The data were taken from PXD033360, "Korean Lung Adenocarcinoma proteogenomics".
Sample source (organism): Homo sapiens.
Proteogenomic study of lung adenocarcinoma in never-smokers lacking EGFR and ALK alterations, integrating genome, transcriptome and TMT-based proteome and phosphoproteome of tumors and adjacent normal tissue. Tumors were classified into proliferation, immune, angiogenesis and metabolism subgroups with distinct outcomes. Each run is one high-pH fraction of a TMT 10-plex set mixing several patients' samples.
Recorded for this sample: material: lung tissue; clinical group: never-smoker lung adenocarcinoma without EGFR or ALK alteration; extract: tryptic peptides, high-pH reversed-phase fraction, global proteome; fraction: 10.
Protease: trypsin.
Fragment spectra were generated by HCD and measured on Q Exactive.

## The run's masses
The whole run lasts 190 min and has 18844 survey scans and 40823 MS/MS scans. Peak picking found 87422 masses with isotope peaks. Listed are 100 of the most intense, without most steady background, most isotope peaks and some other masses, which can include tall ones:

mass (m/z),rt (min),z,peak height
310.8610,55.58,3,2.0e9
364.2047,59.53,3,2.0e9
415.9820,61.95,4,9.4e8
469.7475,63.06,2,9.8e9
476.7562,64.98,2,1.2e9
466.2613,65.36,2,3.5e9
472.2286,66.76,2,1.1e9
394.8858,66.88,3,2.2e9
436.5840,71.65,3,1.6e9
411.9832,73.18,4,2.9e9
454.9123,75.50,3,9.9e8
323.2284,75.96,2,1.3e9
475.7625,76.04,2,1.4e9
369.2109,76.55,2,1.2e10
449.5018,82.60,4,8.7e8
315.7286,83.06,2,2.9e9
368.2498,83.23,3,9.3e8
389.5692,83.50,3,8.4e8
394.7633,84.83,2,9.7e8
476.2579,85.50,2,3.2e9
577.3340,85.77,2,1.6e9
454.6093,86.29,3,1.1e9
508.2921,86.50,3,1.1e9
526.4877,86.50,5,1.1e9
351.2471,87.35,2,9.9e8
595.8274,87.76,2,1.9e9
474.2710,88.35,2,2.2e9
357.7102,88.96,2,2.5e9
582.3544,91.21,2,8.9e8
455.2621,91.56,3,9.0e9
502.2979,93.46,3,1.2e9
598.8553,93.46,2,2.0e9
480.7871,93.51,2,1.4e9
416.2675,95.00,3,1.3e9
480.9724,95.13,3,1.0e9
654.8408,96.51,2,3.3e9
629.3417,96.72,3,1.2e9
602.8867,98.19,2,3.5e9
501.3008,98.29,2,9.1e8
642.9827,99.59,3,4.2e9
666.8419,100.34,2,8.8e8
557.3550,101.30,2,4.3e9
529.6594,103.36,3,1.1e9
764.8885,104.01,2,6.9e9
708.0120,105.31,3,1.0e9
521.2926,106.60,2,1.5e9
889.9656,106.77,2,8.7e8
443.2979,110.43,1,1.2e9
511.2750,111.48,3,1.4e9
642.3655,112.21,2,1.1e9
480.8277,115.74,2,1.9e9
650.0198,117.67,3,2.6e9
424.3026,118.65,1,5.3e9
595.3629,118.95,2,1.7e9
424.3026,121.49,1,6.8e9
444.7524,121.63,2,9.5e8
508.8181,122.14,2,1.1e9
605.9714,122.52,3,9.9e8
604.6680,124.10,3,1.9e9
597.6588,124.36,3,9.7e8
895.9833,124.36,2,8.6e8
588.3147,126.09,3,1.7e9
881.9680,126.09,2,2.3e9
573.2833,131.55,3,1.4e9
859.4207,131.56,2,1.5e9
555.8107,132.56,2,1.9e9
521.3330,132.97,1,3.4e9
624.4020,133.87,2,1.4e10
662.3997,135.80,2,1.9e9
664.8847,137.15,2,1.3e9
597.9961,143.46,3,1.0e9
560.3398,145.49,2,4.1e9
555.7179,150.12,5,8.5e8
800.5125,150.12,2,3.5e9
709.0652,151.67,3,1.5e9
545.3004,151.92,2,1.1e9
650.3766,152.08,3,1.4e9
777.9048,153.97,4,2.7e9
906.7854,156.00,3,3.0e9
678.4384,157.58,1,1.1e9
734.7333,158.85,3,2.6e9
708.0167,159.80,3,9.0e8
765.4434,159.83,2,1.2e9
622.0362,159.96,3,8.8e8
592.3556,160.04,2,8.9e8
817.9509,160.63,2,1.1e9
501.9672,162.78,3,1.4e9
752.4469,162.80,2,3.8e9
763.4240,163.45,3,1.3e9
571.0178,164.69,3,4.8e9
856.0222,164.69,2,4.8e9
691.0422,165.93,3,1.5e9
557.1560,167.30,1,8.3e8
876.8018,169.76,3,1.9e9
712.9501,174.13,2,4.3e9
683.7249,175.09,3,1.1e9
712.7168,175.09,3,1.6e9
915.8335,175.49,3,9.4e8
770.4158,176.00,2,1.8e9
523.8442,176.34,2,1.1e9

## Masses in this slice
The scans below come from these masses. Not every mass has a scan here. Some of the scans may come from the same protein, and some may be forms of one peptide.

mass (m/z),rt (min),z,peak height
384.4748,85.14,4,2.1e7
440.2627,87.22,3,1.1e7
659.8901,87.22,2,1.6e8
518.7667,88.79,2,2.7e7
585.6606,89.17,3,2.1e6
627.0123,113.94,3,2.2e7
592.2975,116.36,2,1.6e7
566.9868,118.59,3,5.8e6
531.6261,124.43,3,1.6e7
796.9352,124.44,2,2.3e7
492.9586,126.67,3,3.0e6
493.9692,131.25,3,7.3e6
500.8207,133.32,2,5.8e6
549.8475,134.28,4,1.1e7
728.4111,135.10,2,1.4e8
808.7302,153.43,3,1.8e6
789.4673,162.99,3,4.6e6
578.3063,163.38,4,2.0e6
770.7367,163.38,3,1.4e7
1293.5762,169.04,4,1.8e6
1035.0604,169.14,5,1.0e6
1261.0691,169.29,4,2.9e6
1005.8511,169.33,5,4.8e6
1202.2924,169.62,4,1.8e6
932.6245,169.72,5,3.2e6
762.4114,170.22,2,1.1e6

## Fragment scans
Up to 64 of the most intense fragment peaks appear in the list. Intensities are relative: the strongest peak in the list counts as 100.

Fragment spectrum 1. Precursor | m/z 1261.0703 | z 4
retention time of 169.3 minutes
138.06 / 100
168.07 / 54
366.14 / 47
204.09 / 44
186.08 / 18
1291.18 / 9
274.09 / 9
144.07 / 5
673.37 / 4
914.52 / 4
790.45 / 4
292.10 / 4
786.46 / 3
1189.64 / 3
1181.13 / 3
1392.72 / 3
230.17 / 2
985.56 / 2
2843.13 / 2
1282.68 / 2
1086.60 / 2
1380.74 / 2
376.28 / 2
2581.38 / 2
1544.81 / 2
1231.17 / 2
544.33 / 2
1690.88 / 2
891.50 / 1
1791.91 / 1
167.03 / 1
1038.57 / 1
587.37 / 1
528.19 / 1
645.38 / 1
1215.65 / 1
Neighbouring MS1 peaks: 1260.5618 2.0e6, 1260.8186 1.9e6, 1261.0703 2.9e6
Best match: (tmt)-SVQEIQATFFYFTPNK(tmt), glycosylated (about 2661 Da of glycan, composition uncertain), taking the precursor as the M+2 isotope peak
Match confidence: probable, 90%
From: Alpha-1-acid glycoprotein 1 (ORM1, P02763) (or a close relative)
Assignments: 138.06 (oxonium HexNAc fragment); 168.07 (oxonium HexNAc-2H2O); 366.14 (oxonium HexHexNAc); 204.09 (oxonium HexNAc); 186.08 (oxonium HexNAc-H2O); 1291.18 (Y1^2); 144.07 (oxonium HexNAc fragment); 673.37 (b4); 914.52 (b6); 786.46 (b5); 1189.64 (Y0^2); 1392.72 (Y2^2); 230.17 (tag ion); 985.56 (b7); 1086.60 (b8); 1380.74 (b10); 376.28 (y1); 2581.38 (Y1); 544.33 (b3); 1690.88 (b12); 1791.91 (b13); 587.37 (y3); 528.19 (oxonium Hex2HexNAc); 645.38 (a4); 1215.65 (b9-18)

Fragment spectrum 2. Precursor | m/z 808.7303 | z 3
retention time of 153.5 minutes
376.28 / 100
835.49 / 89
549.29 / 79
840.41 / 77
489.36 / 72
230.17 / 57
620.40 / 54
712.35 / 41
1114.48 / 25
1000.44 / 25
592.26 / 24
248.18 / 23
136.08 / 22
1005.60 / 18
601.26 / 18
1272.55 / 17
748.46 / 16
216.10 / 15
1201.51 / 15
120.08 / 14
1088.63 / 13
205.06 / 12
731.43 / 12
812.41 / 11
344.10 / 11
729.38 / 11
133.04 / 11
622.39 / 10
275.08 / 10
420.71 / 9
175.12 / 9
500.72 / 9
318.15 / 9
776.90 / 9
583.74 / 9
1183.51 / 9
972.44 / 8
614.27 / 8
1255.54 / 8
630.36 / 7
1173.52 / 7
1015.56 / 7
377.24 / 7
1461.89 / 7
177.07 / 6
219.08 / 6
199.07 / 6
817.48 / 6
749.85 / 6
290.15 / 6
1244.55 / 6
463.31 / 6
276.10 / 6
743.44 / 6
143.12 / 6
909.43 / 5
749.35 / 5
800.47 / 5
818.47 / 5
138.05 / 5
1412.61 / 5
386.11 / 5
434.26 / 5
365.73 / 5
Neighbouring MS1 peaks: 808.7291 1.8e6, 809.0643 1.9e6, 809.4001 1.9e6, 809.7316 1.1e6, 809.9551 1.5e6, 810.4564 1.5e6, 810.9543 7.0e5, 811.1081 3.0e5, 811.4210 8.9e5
Best match: (tmt)-FGDYQC(cam)NSAM(ox)GISQMLK(tmt)
Match confidence: secure, 99%
From: Arginine--tRNA ligase, cytoplasmic (RARS1, P54136)
Assignments: 376.28 (y1); 835.49 (y5); 549.29 (b3); 840.41 (b5); 489.36 (y2); 230.17 (tag ion); 620.40 (y3); 712.35 (b4); 1114.48 (b7); 1000.44 (b6); 136.08 (Y immonium); 1005.60 (y7); 1272.55 (b9); 748.46 (y4); 216.10 (SQ internal); 1201.51 (b8); 120.08 (F immonium); 1088.63 (y8-64); 205.06 (M(ox)G internal); 731.43 (y4-17); 812.41 (a5); 133.04 (C(cam) immonium); 275.08 (C(cam)N internal); 318.15 (M(ox)GI internal); 1183.51 (b8-18); 972.44 (a6); 1173.52 (a8); 377.24 (b1); 177.07 (M(ox)G-28 internal); 219.08 (AM(ox) internal); 817.48 (y5-18); 1244.55 (a9); 276.10 (AM(ox)G internal); 818.47 (y5-17); 1412.61 (b11-64); 434.26 (b2)

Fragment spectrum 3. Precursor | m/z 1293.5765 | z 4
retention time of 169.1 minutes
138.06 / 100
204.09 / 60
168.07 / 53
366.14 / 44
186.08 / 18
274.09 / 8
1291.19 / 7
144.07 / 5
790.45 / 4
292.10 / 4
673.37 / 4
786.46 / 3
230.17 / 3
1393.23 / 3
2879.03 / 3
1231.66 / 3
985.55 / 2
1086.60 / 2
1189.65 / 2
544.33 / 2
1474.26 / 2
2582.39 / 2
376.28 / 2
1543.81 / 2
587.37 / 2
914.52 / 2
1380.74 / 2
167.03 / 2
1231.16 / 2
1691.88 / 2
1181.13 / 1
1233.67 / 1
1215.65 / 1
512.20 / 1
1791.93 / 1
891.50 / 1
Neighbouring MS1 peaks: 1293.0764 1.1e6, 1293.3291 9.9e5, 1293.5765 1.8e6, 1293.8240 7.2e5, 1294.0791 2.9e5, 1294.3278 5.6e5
Best match: (tmt)-SVQEIQATFFYFTPNK(tmt) carrying about 2791 Da of N-glycan of unsettled composition, taking the precursor as the M+2 isotope peak
Match confidence: probable, 90%
From: Alpha-1-acid glycoprotein 1 (ORM1, P02763) (or a close relative)
Assignments: 138.06 (oxonium HexNAc fragment); 204.09 (oxonium HexNAc); 168.07 (oxonium HexNAc-2H2O); 366.14 (oxonium HexHexNAc); 186.08 (oxonium HexNAc-H2O); 1291.19 (Y1^2); 144.07 (oxonium HexNAc fragment); 673.37 (b4); 786.46 (b5); 230.17 (tag ion); 985.55 (b7); 1086.60 (b8); 1189.65 (Y0^2); 544.33 (b3); 376.28 (y1); 1543.81 (b11); 587.37 (y3); 914.52 (b6); 1380.74 (b10); 1233.67 (b9); 1215.65 (b9-18); 512.20 (oxonium HexHexNAcFuc); 1791.93 (b13)

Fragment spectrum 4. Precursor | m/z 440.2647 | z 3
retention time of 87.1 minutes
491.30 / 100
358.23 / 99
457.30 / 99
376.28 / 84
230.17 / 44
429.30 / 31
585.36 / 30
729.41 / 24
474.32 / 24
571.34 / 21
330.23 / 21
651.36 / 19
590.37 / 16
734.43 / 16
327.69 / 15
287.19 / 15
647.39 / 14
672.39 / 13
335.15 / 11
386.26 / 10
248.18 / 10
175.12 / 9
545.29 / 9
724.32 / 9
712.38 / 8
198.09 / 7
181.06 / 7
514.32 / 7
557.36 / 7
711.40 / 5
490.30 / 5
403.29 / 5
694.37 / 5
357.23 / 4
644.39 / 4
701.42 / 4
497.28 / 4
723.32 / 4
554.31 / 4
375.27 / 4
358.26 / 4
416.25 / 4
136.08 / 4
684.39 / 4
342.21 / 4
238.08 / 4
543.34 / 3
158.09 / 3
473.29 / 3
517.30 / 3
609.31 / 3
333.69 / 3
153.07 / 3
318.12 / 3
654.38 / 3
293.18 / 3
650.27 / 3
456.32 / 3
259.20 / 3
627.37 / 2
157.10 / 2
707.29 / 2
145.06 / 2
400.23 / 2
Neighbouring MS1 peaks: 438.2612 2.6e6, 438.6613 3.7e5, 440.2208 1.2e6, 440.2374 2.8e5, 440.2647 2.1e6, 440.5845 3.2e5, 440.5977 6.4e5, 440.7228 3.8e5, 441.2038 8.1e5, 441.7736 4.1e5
Best match: (tmt)-GAVQSGVDK(tmt)
Match confidence: probable, 90%
From: Perilipin-3 (PLIN3, O60664)
Assignments: 491.30 (y2); 358.23 (b2); 457.30 (b3); 376.28 (y1); 230.17 (tag ion); 429.30 (a3); 585.36 (b4); 729.41 (b6); 330.23 (a2); 590.37 (y3); 734.43 (y5); 287.19 (b1); 647.39 (y4); 672.39 (b5); 712.38 (b6-17); 557.36 (a4); 711.40 (b6-18); 644.39 (a5); 701.42 (a6); 358.26 (y1-18); 473.29 (y2-18); 654.38 (b5-18); 259.20 (a1); 157.10 (GV internal); 145.06 (SG internal)

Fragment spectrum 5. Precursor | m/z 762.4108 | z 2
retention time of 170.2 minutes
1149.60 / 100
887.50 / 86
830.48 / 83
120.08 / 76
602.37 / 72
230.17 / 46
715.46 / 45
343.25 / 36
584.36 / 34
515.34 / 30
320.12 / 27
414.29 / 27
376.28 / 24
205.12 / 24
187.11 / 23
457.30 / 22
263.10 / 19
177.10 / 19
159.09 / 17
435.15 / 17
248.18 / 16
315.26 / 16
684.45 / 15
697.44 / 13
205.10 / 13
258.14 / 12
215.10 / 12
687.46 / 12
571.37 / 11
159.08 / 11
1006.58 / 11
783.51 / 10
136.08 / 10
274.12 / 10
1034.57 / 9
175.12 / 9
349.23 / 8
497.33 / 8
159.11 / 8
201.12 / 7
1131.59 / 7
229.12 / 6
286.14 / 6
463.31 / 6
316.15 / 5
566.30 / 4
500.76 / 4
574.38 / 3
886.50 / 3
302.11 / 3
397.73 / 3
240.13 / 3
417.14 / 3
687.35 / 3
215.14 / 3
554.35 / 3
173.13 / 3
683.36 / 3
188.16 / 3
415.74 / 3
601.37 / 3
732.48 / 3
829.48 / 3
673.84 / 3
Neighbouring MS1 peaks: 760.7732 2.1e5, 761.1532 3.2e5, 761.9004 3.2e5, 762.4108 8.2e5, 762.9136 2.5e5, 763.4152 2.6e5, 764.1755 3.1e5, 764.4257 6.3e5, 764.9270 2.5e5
Best match: (tmt)-IATSLDGFDVASV
Match confidence: secure, 99%
From: Perilipin-3 (PLIN3, O60664)
Assignments: 1149.60 (b9); 887.50 (b7); 830.48 (b6); 120.08 (F immonium); 602.37 (b4); 230.17 (tag ion); 715.46 (b5); 343.25 (b1); 584.36 (b4-18); 515.34 (b3); 320.12 (DGF internal); 414.29 (b2); 205.12 (y2); 187.11 (y2-18); 263.10 (FD internal); 177.10 (GF-28 internal); 435.15 (DGFD internal); 315.26 (a1); 697.44 (b5-18); 205.10 (GF internal); 258.14 (y3-18); 215.10 (DV internal); 687.46 (a5); 159.08 (AS internal); 1006.58 (a8); 1034.57 (b8); 497.33 (b3-18); 201.12 (SL internal); 1131.59 (b9-18); 229.12 (LD internal); 286.14 (LDG internal); 316.15 (SLD internal); 574.38 (a4); 173.13 (SL-28 internal)

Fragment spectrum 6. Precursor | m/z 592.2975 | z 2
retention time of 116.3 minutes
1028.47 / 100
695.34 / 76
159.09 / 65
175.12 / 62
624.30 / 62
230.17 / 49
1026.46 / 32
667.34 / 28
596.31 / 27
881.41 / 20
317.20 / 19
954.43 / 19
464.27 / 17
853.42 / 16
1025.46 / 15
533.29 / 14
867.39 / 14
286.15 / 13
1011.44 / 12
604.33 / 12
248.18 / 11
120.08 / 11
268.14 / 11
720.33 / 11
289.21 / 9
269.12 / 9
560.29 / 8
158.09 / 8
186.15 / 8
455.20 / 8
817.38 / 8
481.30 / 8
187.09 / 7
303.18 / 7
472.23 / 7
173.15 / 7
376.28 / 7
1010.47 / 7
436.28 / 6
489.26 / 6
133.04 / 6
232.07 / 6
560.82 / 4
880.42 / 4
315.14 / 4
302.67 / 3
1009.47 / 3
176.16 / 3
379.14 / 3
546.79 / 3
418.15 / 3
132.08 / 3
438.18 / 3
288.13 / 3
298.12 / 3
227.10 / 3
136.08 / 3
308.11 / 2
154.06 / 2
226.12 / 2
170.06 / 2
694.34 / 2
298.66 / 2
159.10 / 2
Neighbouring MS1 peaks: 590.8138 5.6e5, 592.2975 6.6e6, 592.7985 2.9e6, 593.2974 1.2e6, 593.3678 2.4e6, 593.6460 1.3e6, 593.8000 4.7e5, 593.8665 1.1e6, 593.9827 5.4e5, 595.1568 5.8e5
Best match: (tmt)-SFC(cam)AWQR
Match confidence: secure, 99%
From: A disintegrin and metalloproteinase with thrombospondin motifs 4 (ADAMTS4, O75173)
Assignments: 695.34 (b4); 159.09 (W immonium); 175.12 (y1); 624.30 (b3); 230.17 (tag ion); 667.34 (a4); 596.31 (a3); 881.41 (b5); 317.20 (b1); 464.27 (b2); 853.42 (a5); 867.39 (y6); 286.15 (y2-17); 120.08 (F immonium); 720.33 (y5); 289.21 (a1); 560.29 (y4); 158.09 (y1-17); 303.18 (y2); 472.23 (y3-17); 436.28 (a2); 489.26 (y3); 133.04 (C(cam) immonium); 232.07 (C(cam)A internal); 315.14 (WQ internal); 1009.47 (b6); 379.14 (FC(cam)A internal); 418.15 (C(cam)AW internal); 308.11 (FC(cam) internal)

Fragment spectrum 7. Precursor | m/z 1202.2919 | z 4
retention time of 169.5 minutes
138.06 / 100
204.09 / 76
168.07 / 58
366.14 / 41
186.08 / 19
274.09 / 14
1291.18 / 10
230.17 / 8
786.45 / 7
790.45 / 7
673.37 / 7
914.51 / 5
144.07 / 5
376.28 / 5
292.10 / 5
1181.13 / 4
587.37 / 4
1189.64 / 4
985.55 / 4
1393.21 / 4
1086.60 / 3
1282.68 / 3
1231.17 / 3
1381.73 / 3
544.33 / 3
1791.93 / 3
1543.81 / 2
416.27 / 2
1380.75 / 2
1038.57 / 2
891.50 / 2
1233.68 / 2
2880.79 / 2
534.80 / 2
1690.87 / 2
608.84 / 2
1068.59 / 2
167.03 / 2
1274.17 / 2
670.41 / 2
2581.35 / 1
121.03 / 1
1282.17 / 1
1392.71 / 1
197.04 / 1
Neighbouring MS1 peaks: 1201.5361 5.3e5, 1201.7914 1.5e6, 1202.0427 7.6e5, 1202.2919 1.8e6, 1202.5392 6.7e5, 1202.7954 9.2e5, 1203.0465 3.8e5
Best match: (tmt)-SVQEIQATFFYFTPNK(tmt) carrying about 2426 Da of N-glycan of unsettled composition, taking the precursor as the M+2 isotope peak
Match confidence: probable, 90%
From: Alpha-1-acid glycoprotein 1 (ORM1, P02763) (or a close relative)
Assignments: 138.06 (oxonium HexNAc fragment); 204.09 (oxonium HexNAc); 168.07 (oxonium HexNAc-2H2O); 366.14 (oxonium HexHexNAc); 186.08 (oxonium HexNAc-H2O); 1291.18 (Y1^2); 230.17 (tag ion); 786.45 (b5); 673.37 (b4); 914.51 (b6); 144.07 (oxonium HexNAc fragment); 376.28 (y1); 587.37 (y3); 1189.64 (Y0^2); 985.55 (b7); 1393.21 (Y2^2 iso1); 1086.60 (b8); 544.33 (b3); 1791.93 (b13); 1543.81 (b11); 416.27 (b2); 1380.75 (b10); 1233.68 (b9); 1690.87 (b12); 1068.59 (b8-18); 670.41 (y4-18); 2581.35 (Y1); 1392.71 (Y2^2)

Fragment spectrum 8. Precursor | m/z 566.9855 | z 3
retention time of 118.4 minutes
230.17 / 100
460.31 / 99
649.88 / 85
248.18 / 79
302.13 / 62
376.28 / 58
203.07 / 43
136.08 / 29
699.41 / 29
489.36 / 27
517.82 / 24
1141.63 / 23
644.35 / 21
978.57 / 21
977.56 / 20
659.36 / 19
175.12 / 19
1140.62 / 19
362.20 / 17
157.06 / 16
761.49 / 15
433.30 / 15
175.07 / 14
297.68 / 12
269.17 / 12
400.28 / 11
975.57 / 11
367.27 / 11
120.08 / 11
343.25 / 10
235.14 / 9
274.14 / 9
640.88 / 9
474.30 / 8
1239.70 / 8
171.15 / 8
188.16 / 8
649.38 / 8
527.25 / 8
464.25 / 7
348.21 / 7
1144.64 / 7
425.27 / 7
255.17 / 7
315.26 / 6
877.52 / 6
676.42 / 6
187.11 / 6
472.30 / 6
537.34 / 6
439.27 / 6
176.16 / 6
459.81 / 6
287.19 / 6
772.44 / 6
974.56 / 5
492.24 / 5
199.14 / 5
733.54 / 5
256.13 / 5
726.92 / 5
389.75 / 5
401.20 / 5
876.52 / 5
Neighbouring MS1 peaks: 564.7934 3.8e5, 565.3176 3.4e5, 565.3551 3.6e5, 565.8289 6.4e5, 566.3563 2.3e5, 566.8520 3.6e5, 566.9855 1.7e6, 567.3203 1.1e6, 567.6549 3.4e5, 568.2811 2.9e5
Best match: SDVVYTDWK(tmt)K(tmt)
Match confidence: secure, 99%
From: Alpha-1-acid glycoprotein 1 (ORM1, P02763)
Assignments: 230.17 (tag ion); 460.31 (y3^2); 649.88 (y6^2); 302.13 (b3); 376.28 (y1); 203.07 (b2); 136.08 (Y immonium); 699.41 (y7^2); 517.82 (y4^2); 175.07 (a2); 367.27 (y2^2); 274.14 (a3); 640.88 (y6-18^2); 171.15 (VV-28 internal); 199.14 (VV internal); 733.54 (y2); 401.20 (b4)

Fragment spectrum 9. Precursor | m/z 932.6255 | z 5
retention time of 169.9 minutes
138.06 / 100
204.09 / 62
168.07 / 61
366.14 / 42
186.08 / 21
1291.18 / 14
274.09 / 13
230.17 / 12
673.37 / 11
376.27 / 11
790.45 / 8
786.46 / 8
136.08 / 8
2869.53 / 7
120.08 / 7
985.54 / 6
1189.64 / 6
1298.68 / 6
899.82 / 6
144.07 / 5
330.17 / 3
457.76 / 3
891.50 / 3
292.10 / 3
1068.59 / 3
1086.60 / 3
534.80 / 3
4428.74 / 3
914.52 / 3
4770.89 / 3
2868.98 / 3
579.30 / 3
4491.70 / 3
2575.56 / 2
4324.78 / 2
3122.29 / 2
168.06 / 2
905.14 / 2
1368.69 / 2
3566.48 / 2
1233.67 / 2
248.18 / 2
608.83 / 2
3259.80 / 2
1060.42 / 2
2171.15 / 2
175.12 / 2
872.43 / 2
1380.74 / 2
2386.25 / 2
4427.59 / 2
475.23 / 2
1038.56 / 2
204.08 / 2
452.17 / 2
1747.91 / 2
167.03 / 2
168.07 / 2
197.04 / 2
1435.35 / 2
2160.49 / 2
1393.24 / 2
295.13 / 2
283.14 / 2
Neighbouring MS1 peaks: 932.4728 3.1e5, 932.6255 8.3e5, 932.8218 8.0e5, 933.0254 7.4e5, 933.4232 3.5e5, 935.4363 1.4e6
Best match: (tmt)-SVQEIQATFFYFTPN(HexNAc5Hex6NeuAc1)K(tmt) via the M+2 peak
Match confidence: probable, 90%
From: Alpha-1-acid glycoprotein 1 (ORM1, P02763) (or a close relative)
Assignments: 138.06 (oxonium HexNAc fragment); 204.09 (oxonium HexNAc); 168.07 (oxonium HexNAc-2H2O); 366.14 (oxonium HexHexNAc); 186.08 (oxonium HexNAc-H2O); 1291.18 (Y1^2); 274.09 (oxonium NeuAc-H2O); 230.17 (tag ion); 673.37 (b4); 376.27 (y1); 786.46 (b5); 136.08 (Y immonium); 120.08 (F immonium); 1189.64 (Y0^2); 144.07 (oxonium HexNAc fragment); 292.10 (oxonium NeuAc); 1068.59 (b8-18); 1086.60 (b8); 914.52 (b6); 1233.67 (b9); 1380.74 (b10)

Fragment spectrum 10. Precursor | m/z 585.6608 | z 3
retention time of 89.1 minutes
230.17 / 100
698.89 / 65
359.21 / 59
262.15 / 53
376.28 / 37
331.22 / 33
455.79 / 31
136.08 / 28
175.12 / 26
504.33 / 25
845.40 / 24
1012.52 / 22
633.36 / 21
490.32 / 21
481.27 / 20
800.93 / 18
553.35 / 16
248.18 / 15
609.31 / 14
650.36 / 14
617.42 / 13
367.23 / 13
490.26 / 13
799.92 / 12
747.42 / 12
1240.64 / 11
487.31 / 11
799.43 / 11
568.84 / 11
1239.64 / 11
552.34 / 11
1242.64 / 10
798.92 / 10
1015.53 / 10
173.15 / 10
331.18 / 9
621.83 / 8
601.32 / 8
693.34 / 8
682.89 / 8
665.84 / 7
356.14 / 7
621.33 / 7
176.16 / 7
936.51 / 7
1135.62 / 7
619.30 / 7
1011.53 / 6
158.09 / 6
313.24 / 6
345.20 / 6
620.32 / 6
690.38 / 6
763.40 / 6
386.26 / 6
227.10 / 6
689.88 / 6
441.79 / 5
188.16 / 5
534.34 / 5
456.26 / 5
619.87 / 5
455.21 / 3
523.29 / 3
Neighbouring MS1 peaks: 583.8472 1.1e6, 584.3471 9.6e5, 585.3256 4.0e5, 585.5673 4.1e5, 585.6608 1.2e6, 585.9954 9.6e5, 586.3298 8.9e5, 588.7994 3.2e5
Best match: (tmt)-EPPK(tmt)PEQ(deam)VESR
Match confidence: secure, 99%
From: Perilipin-3 (PLIN3, O60664)
Assignments: 230.17 (tag ion); 698.89 (y10^2); 359.21 (b1); 262.15 (y2); 331.22 (a1); 455.79 (b4^2); 175.12 (y1); 845.40 (y7); 633.36 (b7^2); 650.36 (y9^2); 490.26 (y4); 747.42 (b9^2); 568.84 (b6^2); 682.89 (b8^2); 356.14 (PEQ(deam) internal); 619.30 (y5); 158.09 (y1-17); 690.38 (y10-17^2); 227.10 (PE internal); 689.88 (y10-18^2); 456.26 (b2); 455.21 (PEQ(deam)V internal)

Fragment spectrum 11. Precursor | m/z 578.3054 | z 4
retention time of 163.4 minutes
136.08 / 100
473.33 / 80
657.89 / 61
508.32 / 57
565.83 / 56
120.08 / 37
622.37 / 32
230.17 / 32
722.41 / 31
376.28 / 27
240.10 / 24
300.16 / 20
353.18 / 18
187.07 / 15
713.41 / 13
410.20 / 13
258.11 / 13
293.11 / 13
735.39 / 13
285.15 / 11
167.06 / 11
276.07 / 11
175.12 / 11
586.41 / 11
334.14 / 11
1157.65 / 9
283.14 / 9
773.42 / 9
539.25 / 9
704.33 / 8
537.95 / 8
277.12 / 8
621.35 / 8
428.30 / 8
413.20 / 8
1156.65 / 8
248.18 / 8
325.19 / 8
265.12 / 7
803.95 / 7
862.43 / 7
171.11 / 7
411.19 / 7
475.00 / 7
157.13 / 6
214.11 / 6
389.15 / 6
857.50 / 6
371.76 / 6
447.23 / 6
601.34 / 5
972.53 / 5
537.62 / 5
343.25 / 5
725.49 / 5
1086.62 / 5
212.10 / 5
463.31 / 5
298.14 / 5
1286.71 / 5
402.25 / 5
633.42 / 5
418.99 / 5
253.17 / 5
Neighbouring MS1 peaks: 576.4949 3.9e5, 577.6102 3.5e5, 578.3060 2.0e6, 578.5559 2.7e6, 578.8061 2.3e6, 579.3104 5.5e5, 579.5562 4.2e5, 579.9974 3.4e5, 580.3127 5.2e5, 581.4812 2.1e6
Best match: EQLGEFYEALDC(cam)LRIPK(tmt)
Match confidence: secure, 99%
From: Alpha-1-acid glycoprotein 1 (ORM1, P02763)
Assignments: 136.08 (Y immonium); 473.33 (y2); 657.89 (y9^2); 508.32 (y6^2); 565.83 (y7^2); 120.08 (F immonium); 622.37 (y8^2); 230.17 (tag ion); 722.41 (y10^2); 376.28 (y1); 240.10 (b2-18); 300.16 (LGE internal); 353.18 (b3-18); 187.07 (GE internal); 713.41 (y10-18^2); 410.20 (b4-18); 258.11 (b2); 293.11 (YE internal); 276.07 (DC(cam) internal); 586.41 (y3); 334.14 (GEF internal); 539.25 (b5-18); 704.33 (b6); 277.12 (EF internal); 428.30 (y5^2); 265.12 (YE-28 internal); 803.95 (y11^2); 171.11 (LG internal); 411.19 (b4-17); 389.15 (LDC(cam) internal); 371.76 (y4^2); 447.23 (LGEF internal); 725.49 (y4-17)

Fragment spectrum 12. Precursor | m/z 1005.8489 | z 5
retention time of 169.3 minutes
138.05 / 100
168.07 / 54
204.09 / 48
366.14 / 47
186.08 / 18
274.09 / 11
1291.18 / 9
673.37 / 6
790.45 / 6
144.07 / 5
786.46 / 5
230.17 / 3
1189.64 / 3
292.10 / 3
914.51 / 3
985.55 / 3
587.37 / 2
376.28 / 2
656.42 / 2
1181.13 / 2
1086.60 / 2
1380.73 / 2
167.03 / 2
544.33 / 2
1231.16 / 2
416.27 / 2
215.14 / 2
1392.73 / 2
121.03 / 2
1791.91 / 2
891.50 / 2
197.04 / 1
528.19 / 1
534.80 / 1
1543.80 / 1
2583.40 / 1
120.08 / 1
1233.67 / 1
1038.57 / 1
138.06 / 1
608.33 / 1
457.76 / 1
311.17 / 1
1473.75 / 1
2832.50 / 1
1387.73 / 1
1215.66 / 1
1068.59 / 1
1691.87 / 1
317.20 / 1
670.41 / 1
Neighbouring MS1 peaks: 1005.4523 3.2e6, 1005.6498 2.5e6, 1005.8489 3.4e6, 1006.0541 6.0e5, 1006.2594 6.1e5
Best match: (tmt)-SVQEIQATFFYFTPNK(tmt) plus an N-glycan near 2645 Da; its composition is open, taking the precursor as the M+2 isotope peak
Match confidence: probable, 90%
From: Alpha-1-acid glycoprotein 1 (ORM1, P02763) (or a close relative)
Assignments: 138.05 (oxonium HexNAc fragment); 168.07 (oxonium HexNAc-2H2O); 204.09 (oxonium HexNAc); 366.14 (oxonium HexHexNAc); 186.08 (oxonium HexNAc-H2O); 1291.18 (Y1^2); 673.37 (b4); 144.07 (oxonium HexNAc fragment); 786.46 (b5); 230.17 (tag ion); 1189.64 (Y0^2); 914.51 (b6); 985.55 (b7); 587.37 (y3); 376.28 (y1); 1086.60 (b8); 1380.73 (b10); 544.33 (b3); 416.27 (b2); 1392.73 (Y2^2); 1791.91 (b13); 528.19 (oxonium Hex2HexNAc); 1543.80 (b11); 120.08 (F immonium); 1233.67 (b9); 1473.75 (Y3^2); 1215.66 (b9-18); 1068.59 (b8-18); 317.20 (b1); 670.41 (y4-18)

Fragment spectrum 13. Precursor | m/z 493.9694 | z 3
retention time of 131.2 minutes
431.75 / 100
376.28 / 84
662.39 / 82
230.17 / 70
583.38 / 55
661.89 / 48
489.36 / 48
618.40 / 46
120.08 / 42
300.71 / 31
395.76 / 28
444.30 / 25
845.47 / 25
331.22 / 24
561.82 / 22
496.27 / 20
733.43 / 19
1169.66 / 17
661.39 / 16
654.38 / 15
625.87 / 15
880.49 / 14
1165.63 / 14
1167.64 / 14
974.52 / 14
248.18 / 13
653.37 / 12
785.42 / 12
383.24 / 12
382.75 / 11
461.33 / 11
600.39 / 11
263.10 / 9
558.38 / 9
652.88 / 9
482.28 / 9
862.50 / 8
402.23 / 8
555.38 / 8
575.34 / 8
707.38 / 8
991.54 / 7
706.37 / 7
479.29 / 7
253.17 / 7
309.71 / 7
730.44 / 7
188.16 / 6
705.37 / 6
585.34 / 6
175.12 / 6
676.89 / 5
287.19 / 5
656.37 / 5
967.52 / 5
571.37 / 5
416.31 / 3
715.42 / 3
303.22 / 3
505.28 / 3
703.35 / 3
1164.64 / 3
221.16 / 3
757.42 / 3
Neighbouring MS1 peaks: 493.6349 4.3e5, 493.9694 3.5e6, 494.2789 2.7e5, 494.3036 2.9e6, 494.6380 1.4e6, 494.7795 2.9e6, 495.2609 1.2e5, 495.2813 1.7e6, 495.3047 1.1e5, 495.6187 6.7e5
Best match: (tmt)-TVREFLEK(tmt)
Match confidence: probable, 95%
From: a variant or close relative of Proteasome subunit alpha type-7 (PSMA7, O14818)
Assignments: 431.75 (b5^2); 376.28 (y1); 230.17 (tag ion); 618.40 (y3); 120.08 (F immonium); 845.47 (b5-17); 331.22 (b1); 600.39 (y3-18); 862.50 (b5); 575.34 (y7^2); 479.29 (b6-18^2); 253.17 (y2^2); 303.22 (a1)

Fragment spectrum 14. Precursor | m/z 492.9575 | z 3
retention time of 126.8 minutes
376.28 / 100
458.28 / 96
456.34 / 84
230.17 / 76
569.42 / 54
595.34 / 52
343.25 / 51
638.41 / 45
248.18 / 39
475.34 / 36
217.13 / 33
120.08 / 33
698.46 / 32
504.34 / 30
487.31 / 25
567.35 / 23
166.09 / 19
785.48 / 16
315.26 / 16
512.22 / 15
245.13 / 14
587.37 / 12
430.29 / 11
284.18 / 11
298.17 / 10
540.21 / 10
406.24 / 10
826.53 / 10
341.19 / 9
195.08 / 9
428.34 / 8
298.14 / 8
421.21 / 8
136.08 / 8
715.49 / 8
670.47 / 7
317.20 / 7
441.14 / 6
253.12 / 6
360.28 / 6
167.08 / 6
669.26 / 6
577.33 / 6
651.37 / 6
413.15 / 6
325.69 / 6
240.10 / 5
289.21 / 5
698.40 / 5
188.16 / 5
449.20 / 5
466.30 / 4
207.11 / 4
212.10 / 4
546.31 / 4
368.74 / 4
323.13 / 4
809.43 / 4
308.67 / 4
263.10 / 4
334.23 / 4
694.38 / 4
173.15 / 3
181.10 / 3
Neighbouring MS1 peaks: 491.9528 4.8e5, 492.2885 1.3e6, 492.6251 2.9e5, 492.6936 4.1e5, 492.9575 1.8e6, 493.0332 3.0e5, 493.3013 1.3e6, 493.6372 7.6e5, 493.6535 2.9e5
Best match: (tmt)-LDHPFYVK(tmt)
Match confidence: secure, 99%
From: HMG box-containing protein 1 (HBP1, O60381)
Assignments: 376.28 (y1); 458.28 (b2); 230.17 (tag ion); 595.34 (b3); 343.25 (b1); 638.41 (y3); 475.34 (y2); 217.13 (PF-28 internal); 120.08 (F immonium); 567.35 (a3); 785.48 (y4); 315.26 (a1); 245.13 (PF internal); 430.29 (a2); 298.17 (b3^2); 136.08 (Y immonium); 577.33 (b3-18)

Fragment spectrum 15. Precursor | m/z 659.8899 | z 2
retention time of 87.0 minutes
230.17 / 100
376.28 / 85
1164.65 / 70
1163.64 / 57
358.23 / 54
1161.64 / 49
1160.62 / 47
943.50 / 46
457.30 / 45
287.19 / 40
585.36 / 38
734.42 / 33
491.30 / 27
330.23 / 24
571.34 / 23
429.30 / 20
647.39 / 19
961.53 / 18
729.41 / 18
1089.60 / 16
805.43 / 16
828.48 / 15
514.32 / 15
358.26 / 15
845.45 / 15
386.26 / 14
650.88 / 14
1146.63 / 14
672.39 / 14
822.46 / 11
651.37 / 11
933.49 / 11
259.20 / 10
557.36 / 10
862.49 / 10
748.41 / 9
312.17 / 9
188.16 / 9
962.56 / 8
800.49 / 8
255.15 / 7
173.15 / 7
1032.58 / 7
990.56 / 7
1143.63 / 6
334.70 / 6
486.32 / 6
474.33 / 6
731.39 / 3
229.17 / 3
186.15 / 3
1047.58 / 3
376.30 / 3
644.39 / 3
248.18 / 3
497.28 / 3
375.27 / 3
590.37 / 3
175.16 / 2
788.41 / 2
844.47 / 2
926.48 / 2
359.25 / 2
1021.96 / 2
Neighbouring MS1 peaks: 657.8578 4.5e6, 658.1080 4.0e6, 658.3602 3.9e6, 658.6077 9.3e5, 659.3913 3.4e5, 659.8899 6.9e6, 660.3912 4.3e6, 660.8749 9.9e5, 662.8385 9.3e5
The same neutral mass as scan 4, in a different charge state and at about the same time. Recurring here: scan 4's b4, b5, b6, y1, y2, y3, y4 and y5.
Best match: (tmt)-GAVQSGVDK(tmt)
Match confidence: secure, 99%
From: Perilipin-3 (PLIN3, O60664)
Assignments: 230.17 (tag ion); 376.28 (y1); 358.23 (b2); 943.50 (b8); 457.30 (b3); 287.19 (b1); 585.36 (b4); 734.42 (y5); 491.30 (y2); 330.23 (a2); 429.30 (a3); 647.39 (y4); 729.41 (b6); 828.48 (b7); 358.26 (y1-18); 845.45 (y6-17); 650.88 (p-18^2); 672.39 (b5); 259.20 (a1); 557.36 (a4); 862.49 (y6); 800.49 (a7); 1032.58 (y8); 644.39 (a5); 590.37 (y3); 844.47 (y6-18); 926.48 (b8-17); 359.25 (y1-17)

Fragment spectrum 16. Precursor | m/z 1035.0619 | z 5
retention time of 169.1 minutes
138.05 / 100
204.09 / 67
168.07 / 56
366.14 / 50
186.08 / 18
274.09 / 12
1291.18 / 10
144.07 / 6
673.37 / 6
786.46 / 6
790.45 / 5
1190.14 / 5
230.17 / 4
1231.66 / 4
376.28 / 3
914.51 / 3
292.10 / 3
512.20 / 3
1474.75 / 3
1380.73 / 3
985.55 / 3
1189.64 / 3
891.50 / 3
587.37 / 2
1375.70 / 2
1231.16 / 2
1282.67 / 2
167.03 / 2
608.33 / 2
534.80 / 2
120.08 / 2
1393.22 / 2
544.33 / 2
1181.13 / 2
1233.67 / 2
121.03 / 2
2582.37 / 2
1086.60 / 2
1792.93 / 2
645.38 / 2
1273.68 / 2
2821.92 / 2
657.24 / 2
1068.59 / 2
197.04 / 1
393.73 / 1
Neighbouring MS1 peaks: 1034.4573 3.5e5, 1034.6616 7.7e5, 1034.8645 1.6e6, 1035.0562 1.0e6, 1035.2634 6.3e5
Best match: (tmt)-SVQEIQATFFYFTPNK(tmt) plus an N-glycan near 2791 Da; its composition is open, taking the precursor as the M+2 isotope peak
Match confidence: probable, 90%
From: Alpha-1-acid glycoprotein 1 (ORM1, P02763) (or a close relative)
Assignments: 138.05 (oxonium HexNAc fragment); 204.09 (oxonium HexNAc); 168.07 (oxonium HexNAc-2H2O); 366.14 (oxonium HexHexNAc); 186.08 (oxonium HexNAc-H2O); 1291.18 (Y1^2); 144.07 (oxonium HexNAc fragment); 673.37 (b4); 786.46 (b5); 1190.14 (Y0^2 iso1); 230.17 (tag ion); 376.28 (y1); 914.51 (b6); 512.20 (oxonium HexHexNAcFuc); 1380.73 (b10); 985.55 (b7); 1189.64 (Y0^2); 587.37 (y3); 120.08 (F immonium); 544.33 (b3); 1233.67 (b9); 1086.60 (b8); 645.38 (a4); 1068.59 (b8-18)

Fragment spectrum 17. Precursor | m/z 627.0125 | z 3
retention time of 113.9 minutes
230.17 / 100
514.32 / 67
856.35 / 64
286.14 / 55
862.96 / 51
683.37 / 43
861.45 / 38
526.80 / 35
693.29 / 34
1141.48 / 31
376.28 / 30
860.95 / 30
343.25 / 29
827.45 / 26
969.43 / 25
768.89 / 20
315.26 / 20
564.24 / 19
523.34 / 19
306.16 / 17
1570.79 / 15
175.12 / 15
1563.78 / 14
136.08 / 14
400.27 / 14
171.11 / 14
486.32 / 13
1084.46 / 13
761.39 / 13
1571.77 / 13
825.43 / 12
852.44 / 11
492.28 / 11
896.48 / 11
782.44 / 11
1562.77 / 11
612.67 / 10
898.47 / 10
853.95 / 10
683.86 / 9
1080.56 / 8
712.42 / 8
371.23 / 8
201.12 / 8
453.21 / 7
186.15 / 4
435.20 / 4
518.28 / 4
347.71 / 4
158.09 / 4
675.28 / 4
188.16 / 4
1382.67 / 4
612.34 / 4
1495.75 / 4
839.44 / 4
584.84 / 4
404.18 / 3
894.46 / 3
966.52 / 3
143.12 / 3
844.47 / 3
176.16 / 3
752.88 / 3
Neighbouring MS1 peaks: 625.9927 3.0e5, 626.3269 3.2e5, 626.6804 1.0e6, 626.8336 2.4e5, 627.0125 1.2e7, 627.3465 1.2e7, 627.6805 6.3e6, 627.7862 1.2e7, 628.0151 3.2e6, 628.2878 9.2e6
Best match: (tmt)-LGNPTDRNVC(cam)FK(tmt)
Match confidence: secure, 99%
From: Vesicle-associated membrane protein-associated protein B/C (VAPB, O95292)
Assignments: 230.17 (tag ion); 514.32 (b3); 683.37 (y3); 526.80 (y6^2); 376.28 (y1); 343.25 (b1); 827.45 (b6); 768.89 (y11^2); 315.26 (a1); 523.34 (y2); 400.27 (b2); 486.32 (a3); 492.28 (b7^2); 896.48 (y5); 782.44 (y4); 1080.56 (b8-17); 712.42 (b5); 518.28 (y6-17^2); 966.52 (b7-17)

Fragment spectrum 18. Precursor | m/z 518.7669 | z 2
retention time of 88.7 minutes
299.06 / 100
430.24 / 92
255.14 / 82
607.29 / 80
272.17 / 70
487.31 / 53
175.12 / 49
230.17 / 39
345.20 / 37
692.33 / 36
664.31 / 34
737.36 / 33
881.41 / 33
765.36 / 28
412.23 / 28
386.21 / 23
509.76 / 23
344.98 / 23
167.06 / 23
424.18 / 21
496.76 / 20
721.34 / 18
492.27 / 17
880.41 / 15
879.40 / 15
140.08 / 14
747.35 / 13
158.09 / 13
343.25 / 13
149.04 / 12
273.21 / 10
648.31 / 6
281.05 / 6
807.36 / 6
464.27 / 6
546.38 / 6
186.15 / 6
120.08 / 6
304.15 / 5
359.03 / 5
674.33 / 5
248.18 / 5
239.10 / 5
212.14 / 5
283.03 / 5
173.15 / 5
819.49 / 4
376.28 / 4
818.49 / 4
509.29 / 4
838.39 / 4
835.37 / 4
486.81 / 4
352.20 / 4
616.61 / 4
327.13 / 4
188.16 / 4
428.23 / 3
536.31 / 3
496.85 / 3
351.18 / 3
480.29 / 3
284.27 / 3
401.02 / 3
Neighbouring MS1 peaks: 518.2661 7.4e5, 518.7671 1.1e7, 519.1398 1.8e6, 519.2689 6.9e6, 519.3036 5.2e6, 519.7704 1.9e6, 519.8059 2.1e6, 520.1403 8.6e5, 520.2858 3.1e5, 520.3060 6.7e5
Best match: (tmt)-DFDGTPR
Match confidence: secure, 99%
From: Proteasome subunit alpha type-7 (PSMA7, O14818)
Assignments: 430.24 (y4); 255.14 (y2-17); 607.29 (b3); 272.17 (y2); 175.12 (y1); 230.17 (tag ion); 345.20 (b1); 692.33 (y6); 664.31 (b4); 737.36 (a5); 765.36 (b5); 412.23 (y4-18); 509.76 (p-18^2); 492.27 (b2); 747.35 (b5-18); 158.09 (y1-17); 464.27 (a2); 120.08 (F immonium); 674.33 (y6-18)

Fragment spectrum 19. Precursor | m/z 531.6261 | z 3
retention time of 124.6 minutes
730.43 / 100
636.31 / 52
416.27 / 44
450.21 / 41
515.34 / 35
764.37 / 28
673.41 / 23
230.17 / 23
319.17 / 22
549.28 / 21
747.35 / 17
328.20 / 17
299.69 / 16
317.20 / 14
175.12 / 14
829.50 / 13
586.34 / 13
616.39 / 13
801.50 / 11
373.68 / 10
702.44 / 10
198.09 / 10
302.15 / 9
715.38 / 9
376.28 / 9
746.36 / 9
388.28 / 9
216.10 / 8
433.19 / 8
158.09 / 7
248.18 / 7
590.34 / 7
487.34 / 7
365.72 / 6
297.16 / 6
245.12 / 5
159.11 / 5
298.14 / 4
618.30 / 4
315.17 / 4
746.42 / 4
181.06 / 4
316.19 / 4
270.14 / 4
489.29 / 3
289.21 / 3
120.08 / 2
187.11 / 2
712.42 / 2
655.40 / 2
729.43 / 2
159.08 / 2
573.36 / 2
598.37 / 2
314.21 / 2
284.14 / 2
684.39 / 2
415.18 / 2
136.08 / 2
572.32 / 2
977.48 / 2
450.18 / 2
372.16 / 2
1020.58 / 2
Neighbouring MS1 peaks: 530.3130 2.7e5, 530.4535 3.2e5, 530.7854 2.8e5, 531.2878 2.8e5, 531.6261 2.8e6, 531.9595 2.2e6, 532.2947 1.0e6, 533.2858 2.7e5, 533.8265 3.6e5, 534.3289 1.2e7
Best match: (tmt)-SVVTGGVQSVMGSR
Match confidence: secure, 99%
From: Perilipin-3 (PLIN3, O60664)
Assignments: 730.43 (b6); 636.31 (y6); 416.27 (b2); 450.21 (y4); 515.34 (b3); 764.37 (y7); 673.41 (b5); 230.17 (tag ion); 319.17 (y3); 549.28 (y5); 747.35 (y7-17); 317.20 (b1); 175.12 (y1); 829.50 (b7); 616.39 (b4); 801.50 (a7); 373.68 (y7-18^2); 702.44 (a6); 198.09 (QS-18 internal); 302.15 (y3-17); 746.36 (y7-18); 388.28 (a2); 216.10 (QS internal); 433.19 (y4-17); 158.09 (y1-17); 487.34 (a3); 297.16 (VQS-18 internal); 245.12 (y2-17); 159.11 (SV-28 internal); 618.30 (y6-18); 315.17 (VQS internal); 289.21 (a1); 187.11 (SV internal); 712.42 (b6-18); 655.40 (b5-18); 159.08 (TG internal); 598.37 (b4-18); 977.48 (y10)

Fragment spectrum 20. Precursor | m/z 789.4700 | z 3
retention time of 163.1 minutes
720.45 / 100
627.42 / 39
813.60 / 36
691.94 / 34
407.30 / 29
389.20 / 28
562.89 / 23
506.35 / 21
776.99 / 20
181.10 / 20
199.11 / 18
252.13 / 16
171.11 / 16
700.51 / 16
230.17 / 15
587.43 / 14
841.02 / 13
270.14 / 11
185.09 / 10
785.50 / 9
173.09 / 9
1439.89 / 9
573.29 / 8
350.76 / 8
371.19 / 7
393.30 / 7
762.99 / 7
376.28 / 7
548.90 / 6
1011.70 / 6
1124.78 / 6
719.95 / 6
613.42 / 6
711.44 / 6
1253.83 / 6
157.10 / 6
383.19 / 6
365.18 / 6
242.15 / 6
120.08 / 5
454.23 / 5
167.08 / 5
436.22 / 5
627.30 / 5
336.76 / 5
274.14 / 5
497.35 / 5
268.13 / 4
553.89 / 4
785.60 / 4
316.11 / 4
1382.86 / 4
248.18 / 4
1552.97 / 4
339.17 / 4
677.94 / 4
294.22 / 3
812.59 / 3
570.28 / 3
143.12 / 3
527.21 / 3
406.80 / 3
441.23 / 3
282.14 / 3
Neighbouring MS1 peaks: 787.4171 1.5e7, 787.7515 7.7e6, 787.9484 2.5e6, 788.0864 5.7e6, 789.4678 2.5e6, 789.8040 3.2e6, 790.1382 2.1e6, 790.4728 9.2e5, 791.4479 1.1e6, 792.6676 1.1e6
Best match: (tmt)-K(tmt)IIPTLEEGLQLPSPTAT
Match confidence: secure, 99%
From: Heterogeneous nuclear ribonucleoprotein K (HNRNPK, P61978)
Assignments: 720.45 (b9^2); 627.42 (b7^2); 813.60 (b3); 691.94 (b8^2); 407.30 (b3^2); 389.20 (y4); 562.89 (b6^2); 506.35 (b5^2); 776.99 (b10^2); 181.10 (PT-18 internal); 199.11 (PT internal); 252.13 (PTA-18 internal); 171.11 (GL internal); 700.51 (b2); 230.17 (tag ion); 587.43 (b1); 841.02 (b11^2); 270.14 (PTA internal); 185.09 (PS internal); 173.09 (y2-18); 1439.89 (b9); 573.29 (y6); 350.76 (b2^2); 371.19 (y4-18); 1011.70 (b5); 1124.78 (b6); 711.44 (b9-18^2); 1253.83 (b7); 157.10 (PS-28 internal); 383.19 (PSPT internal); 242.15 (LQ internal); 454.23 (PSPTA internal); 167.08 (PS-18 internal); 627.30 (PTLEEG internal); 274.14 (y3-18); 497.35 (b5-18^2); 553.89 (b6-18^2); 785.60 (a3); 316.11 (EEG internal); 1382.86 (b8); 1552.97 (b10); 294.22 (b1^2); 570.28 (PTLEE internal); 143.12 (GL-28 internal); 441.23 (PTLE internal); 282.14 (PSP internal)

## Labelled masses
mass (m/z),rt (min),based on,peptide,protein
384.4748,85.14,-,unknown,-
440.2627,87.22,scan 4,(tmt)-GAVQSGVDK(tmt),PLIN3
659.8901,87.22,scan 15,(tmt)-GAVQSGVDK(tmt),PLIN3
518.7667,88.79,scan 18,(tmt)-DFDGTPR,PSMA7
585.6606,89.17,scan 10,(tmt)-EPPK(tmt)PEQ(deam)VESR,PLIN3
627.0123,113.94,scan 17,(tmt)-LGNPTDRNVC(cam)FK(tmt),VAPB
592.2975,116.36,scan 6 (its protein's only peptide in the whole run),(tmt)-SFC(cam)AWQR,ADAMTS4 (rests on one peptide)
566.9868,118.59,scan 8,SDVVYTDWK(tmt)K(tmt),ORM1
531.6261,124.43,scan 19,(tmt)-SVVTGGVQSVMGSR,PLIN3
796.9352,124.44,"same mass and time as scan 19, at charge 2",(tmt)-SVVTGGVQSVMGSR,PLIN3
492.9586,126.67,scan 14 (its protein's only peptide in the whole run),(tmt)-LDHPFYVK(tmt),HBP1 (rests on one peptide)
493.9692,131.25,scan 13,(tmt)-TVREFLEK(tmt),a variant or close relative of PSMA7
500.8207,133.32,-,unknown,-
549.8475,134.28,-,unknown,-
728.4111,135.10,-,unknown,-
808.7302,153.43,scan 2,(tmt)-FGDYQC(cam)NSAM(ox)GISQMLK(tmt),RARS1
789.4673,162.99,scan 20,(tmt)-K(tmt)IIPTLEEGLQLPSPTAT,HNRNPK
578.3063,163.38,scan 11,EQLGEFYEALDC(cam)LRIPK(tmt),ORM1
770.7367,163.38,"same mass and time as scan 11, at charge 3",EQLGEFYEALDC(cam)LRIPK(tmt),ORM1
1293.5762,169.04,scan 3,"(tmt)-SVQEIQATFFYFTPNK(tmt) plus an N-glycan near 2791 Da; its composition is open, taking the precursor as the M+2 isotope peak",ORM1 (or a close relative)
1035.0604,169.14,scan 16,"(tmt)-SVQEIQATFFYFTPNK(tmt) plus an N-glycan near 2791 Da; its composition is open, taking the precursor as the M+2 isotope peak",ORM1 (or a close relative)
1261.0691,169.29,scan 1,"(tmt)-SVQEIQATFFYFTPNK(tmt), glycosylated (about 2661 Da of glycan, composition uncertain), taking the precursor as the M+2 isotope peak",ORM1 (or a close relative)
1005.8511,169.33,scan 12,"(tmt)-SVQEIQATFFYFTPNK(tmt) carrying about 2645 Da of N-glycan of unsettled composition, taking the precursor as the M+2 isotope peak",ORM1 (or a close relative)
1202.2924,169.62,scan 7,"(tmt)-SVQEIQATFFYFTPNK(tmt) carrying about 2426 Da of N-glycan of unsettled composition, taking the precursor as the M+2 isotope peak",ORM1 (or a close relative)
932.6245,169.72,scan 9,(tmt)-SVQEIQATFFYFTPN(HexNAc5Hex6NeuAc1)K(tmt) via the M+2 peak,ORM1 (or a close relative)
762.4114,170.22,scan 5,(tmt)-IATSLDGFDVASV,PLIN3

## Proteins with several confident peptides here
- Scans 1, 3, 7, 8, 9, 11, 12 and 16: 3 peptides of Alpha-1-acid glycoprotein 1 (ORM1, P02763). These scans cover residues 58-73 and 154-180 of its 201 residues. 1 of the peptides could also come from a close relative.
- Scans 4, 5, 10, 15 and 19: 4 peptides of Perilipin-3 (PLIN3, O60664). These scans cover residues 156-164, 167-180, 214-226 and 315-325 of its 434 residues.
- Scans 13 and 18: 2 peptides of Proteasome subunit alpha type-7 (PSMA7, O14818) or of its close relatives.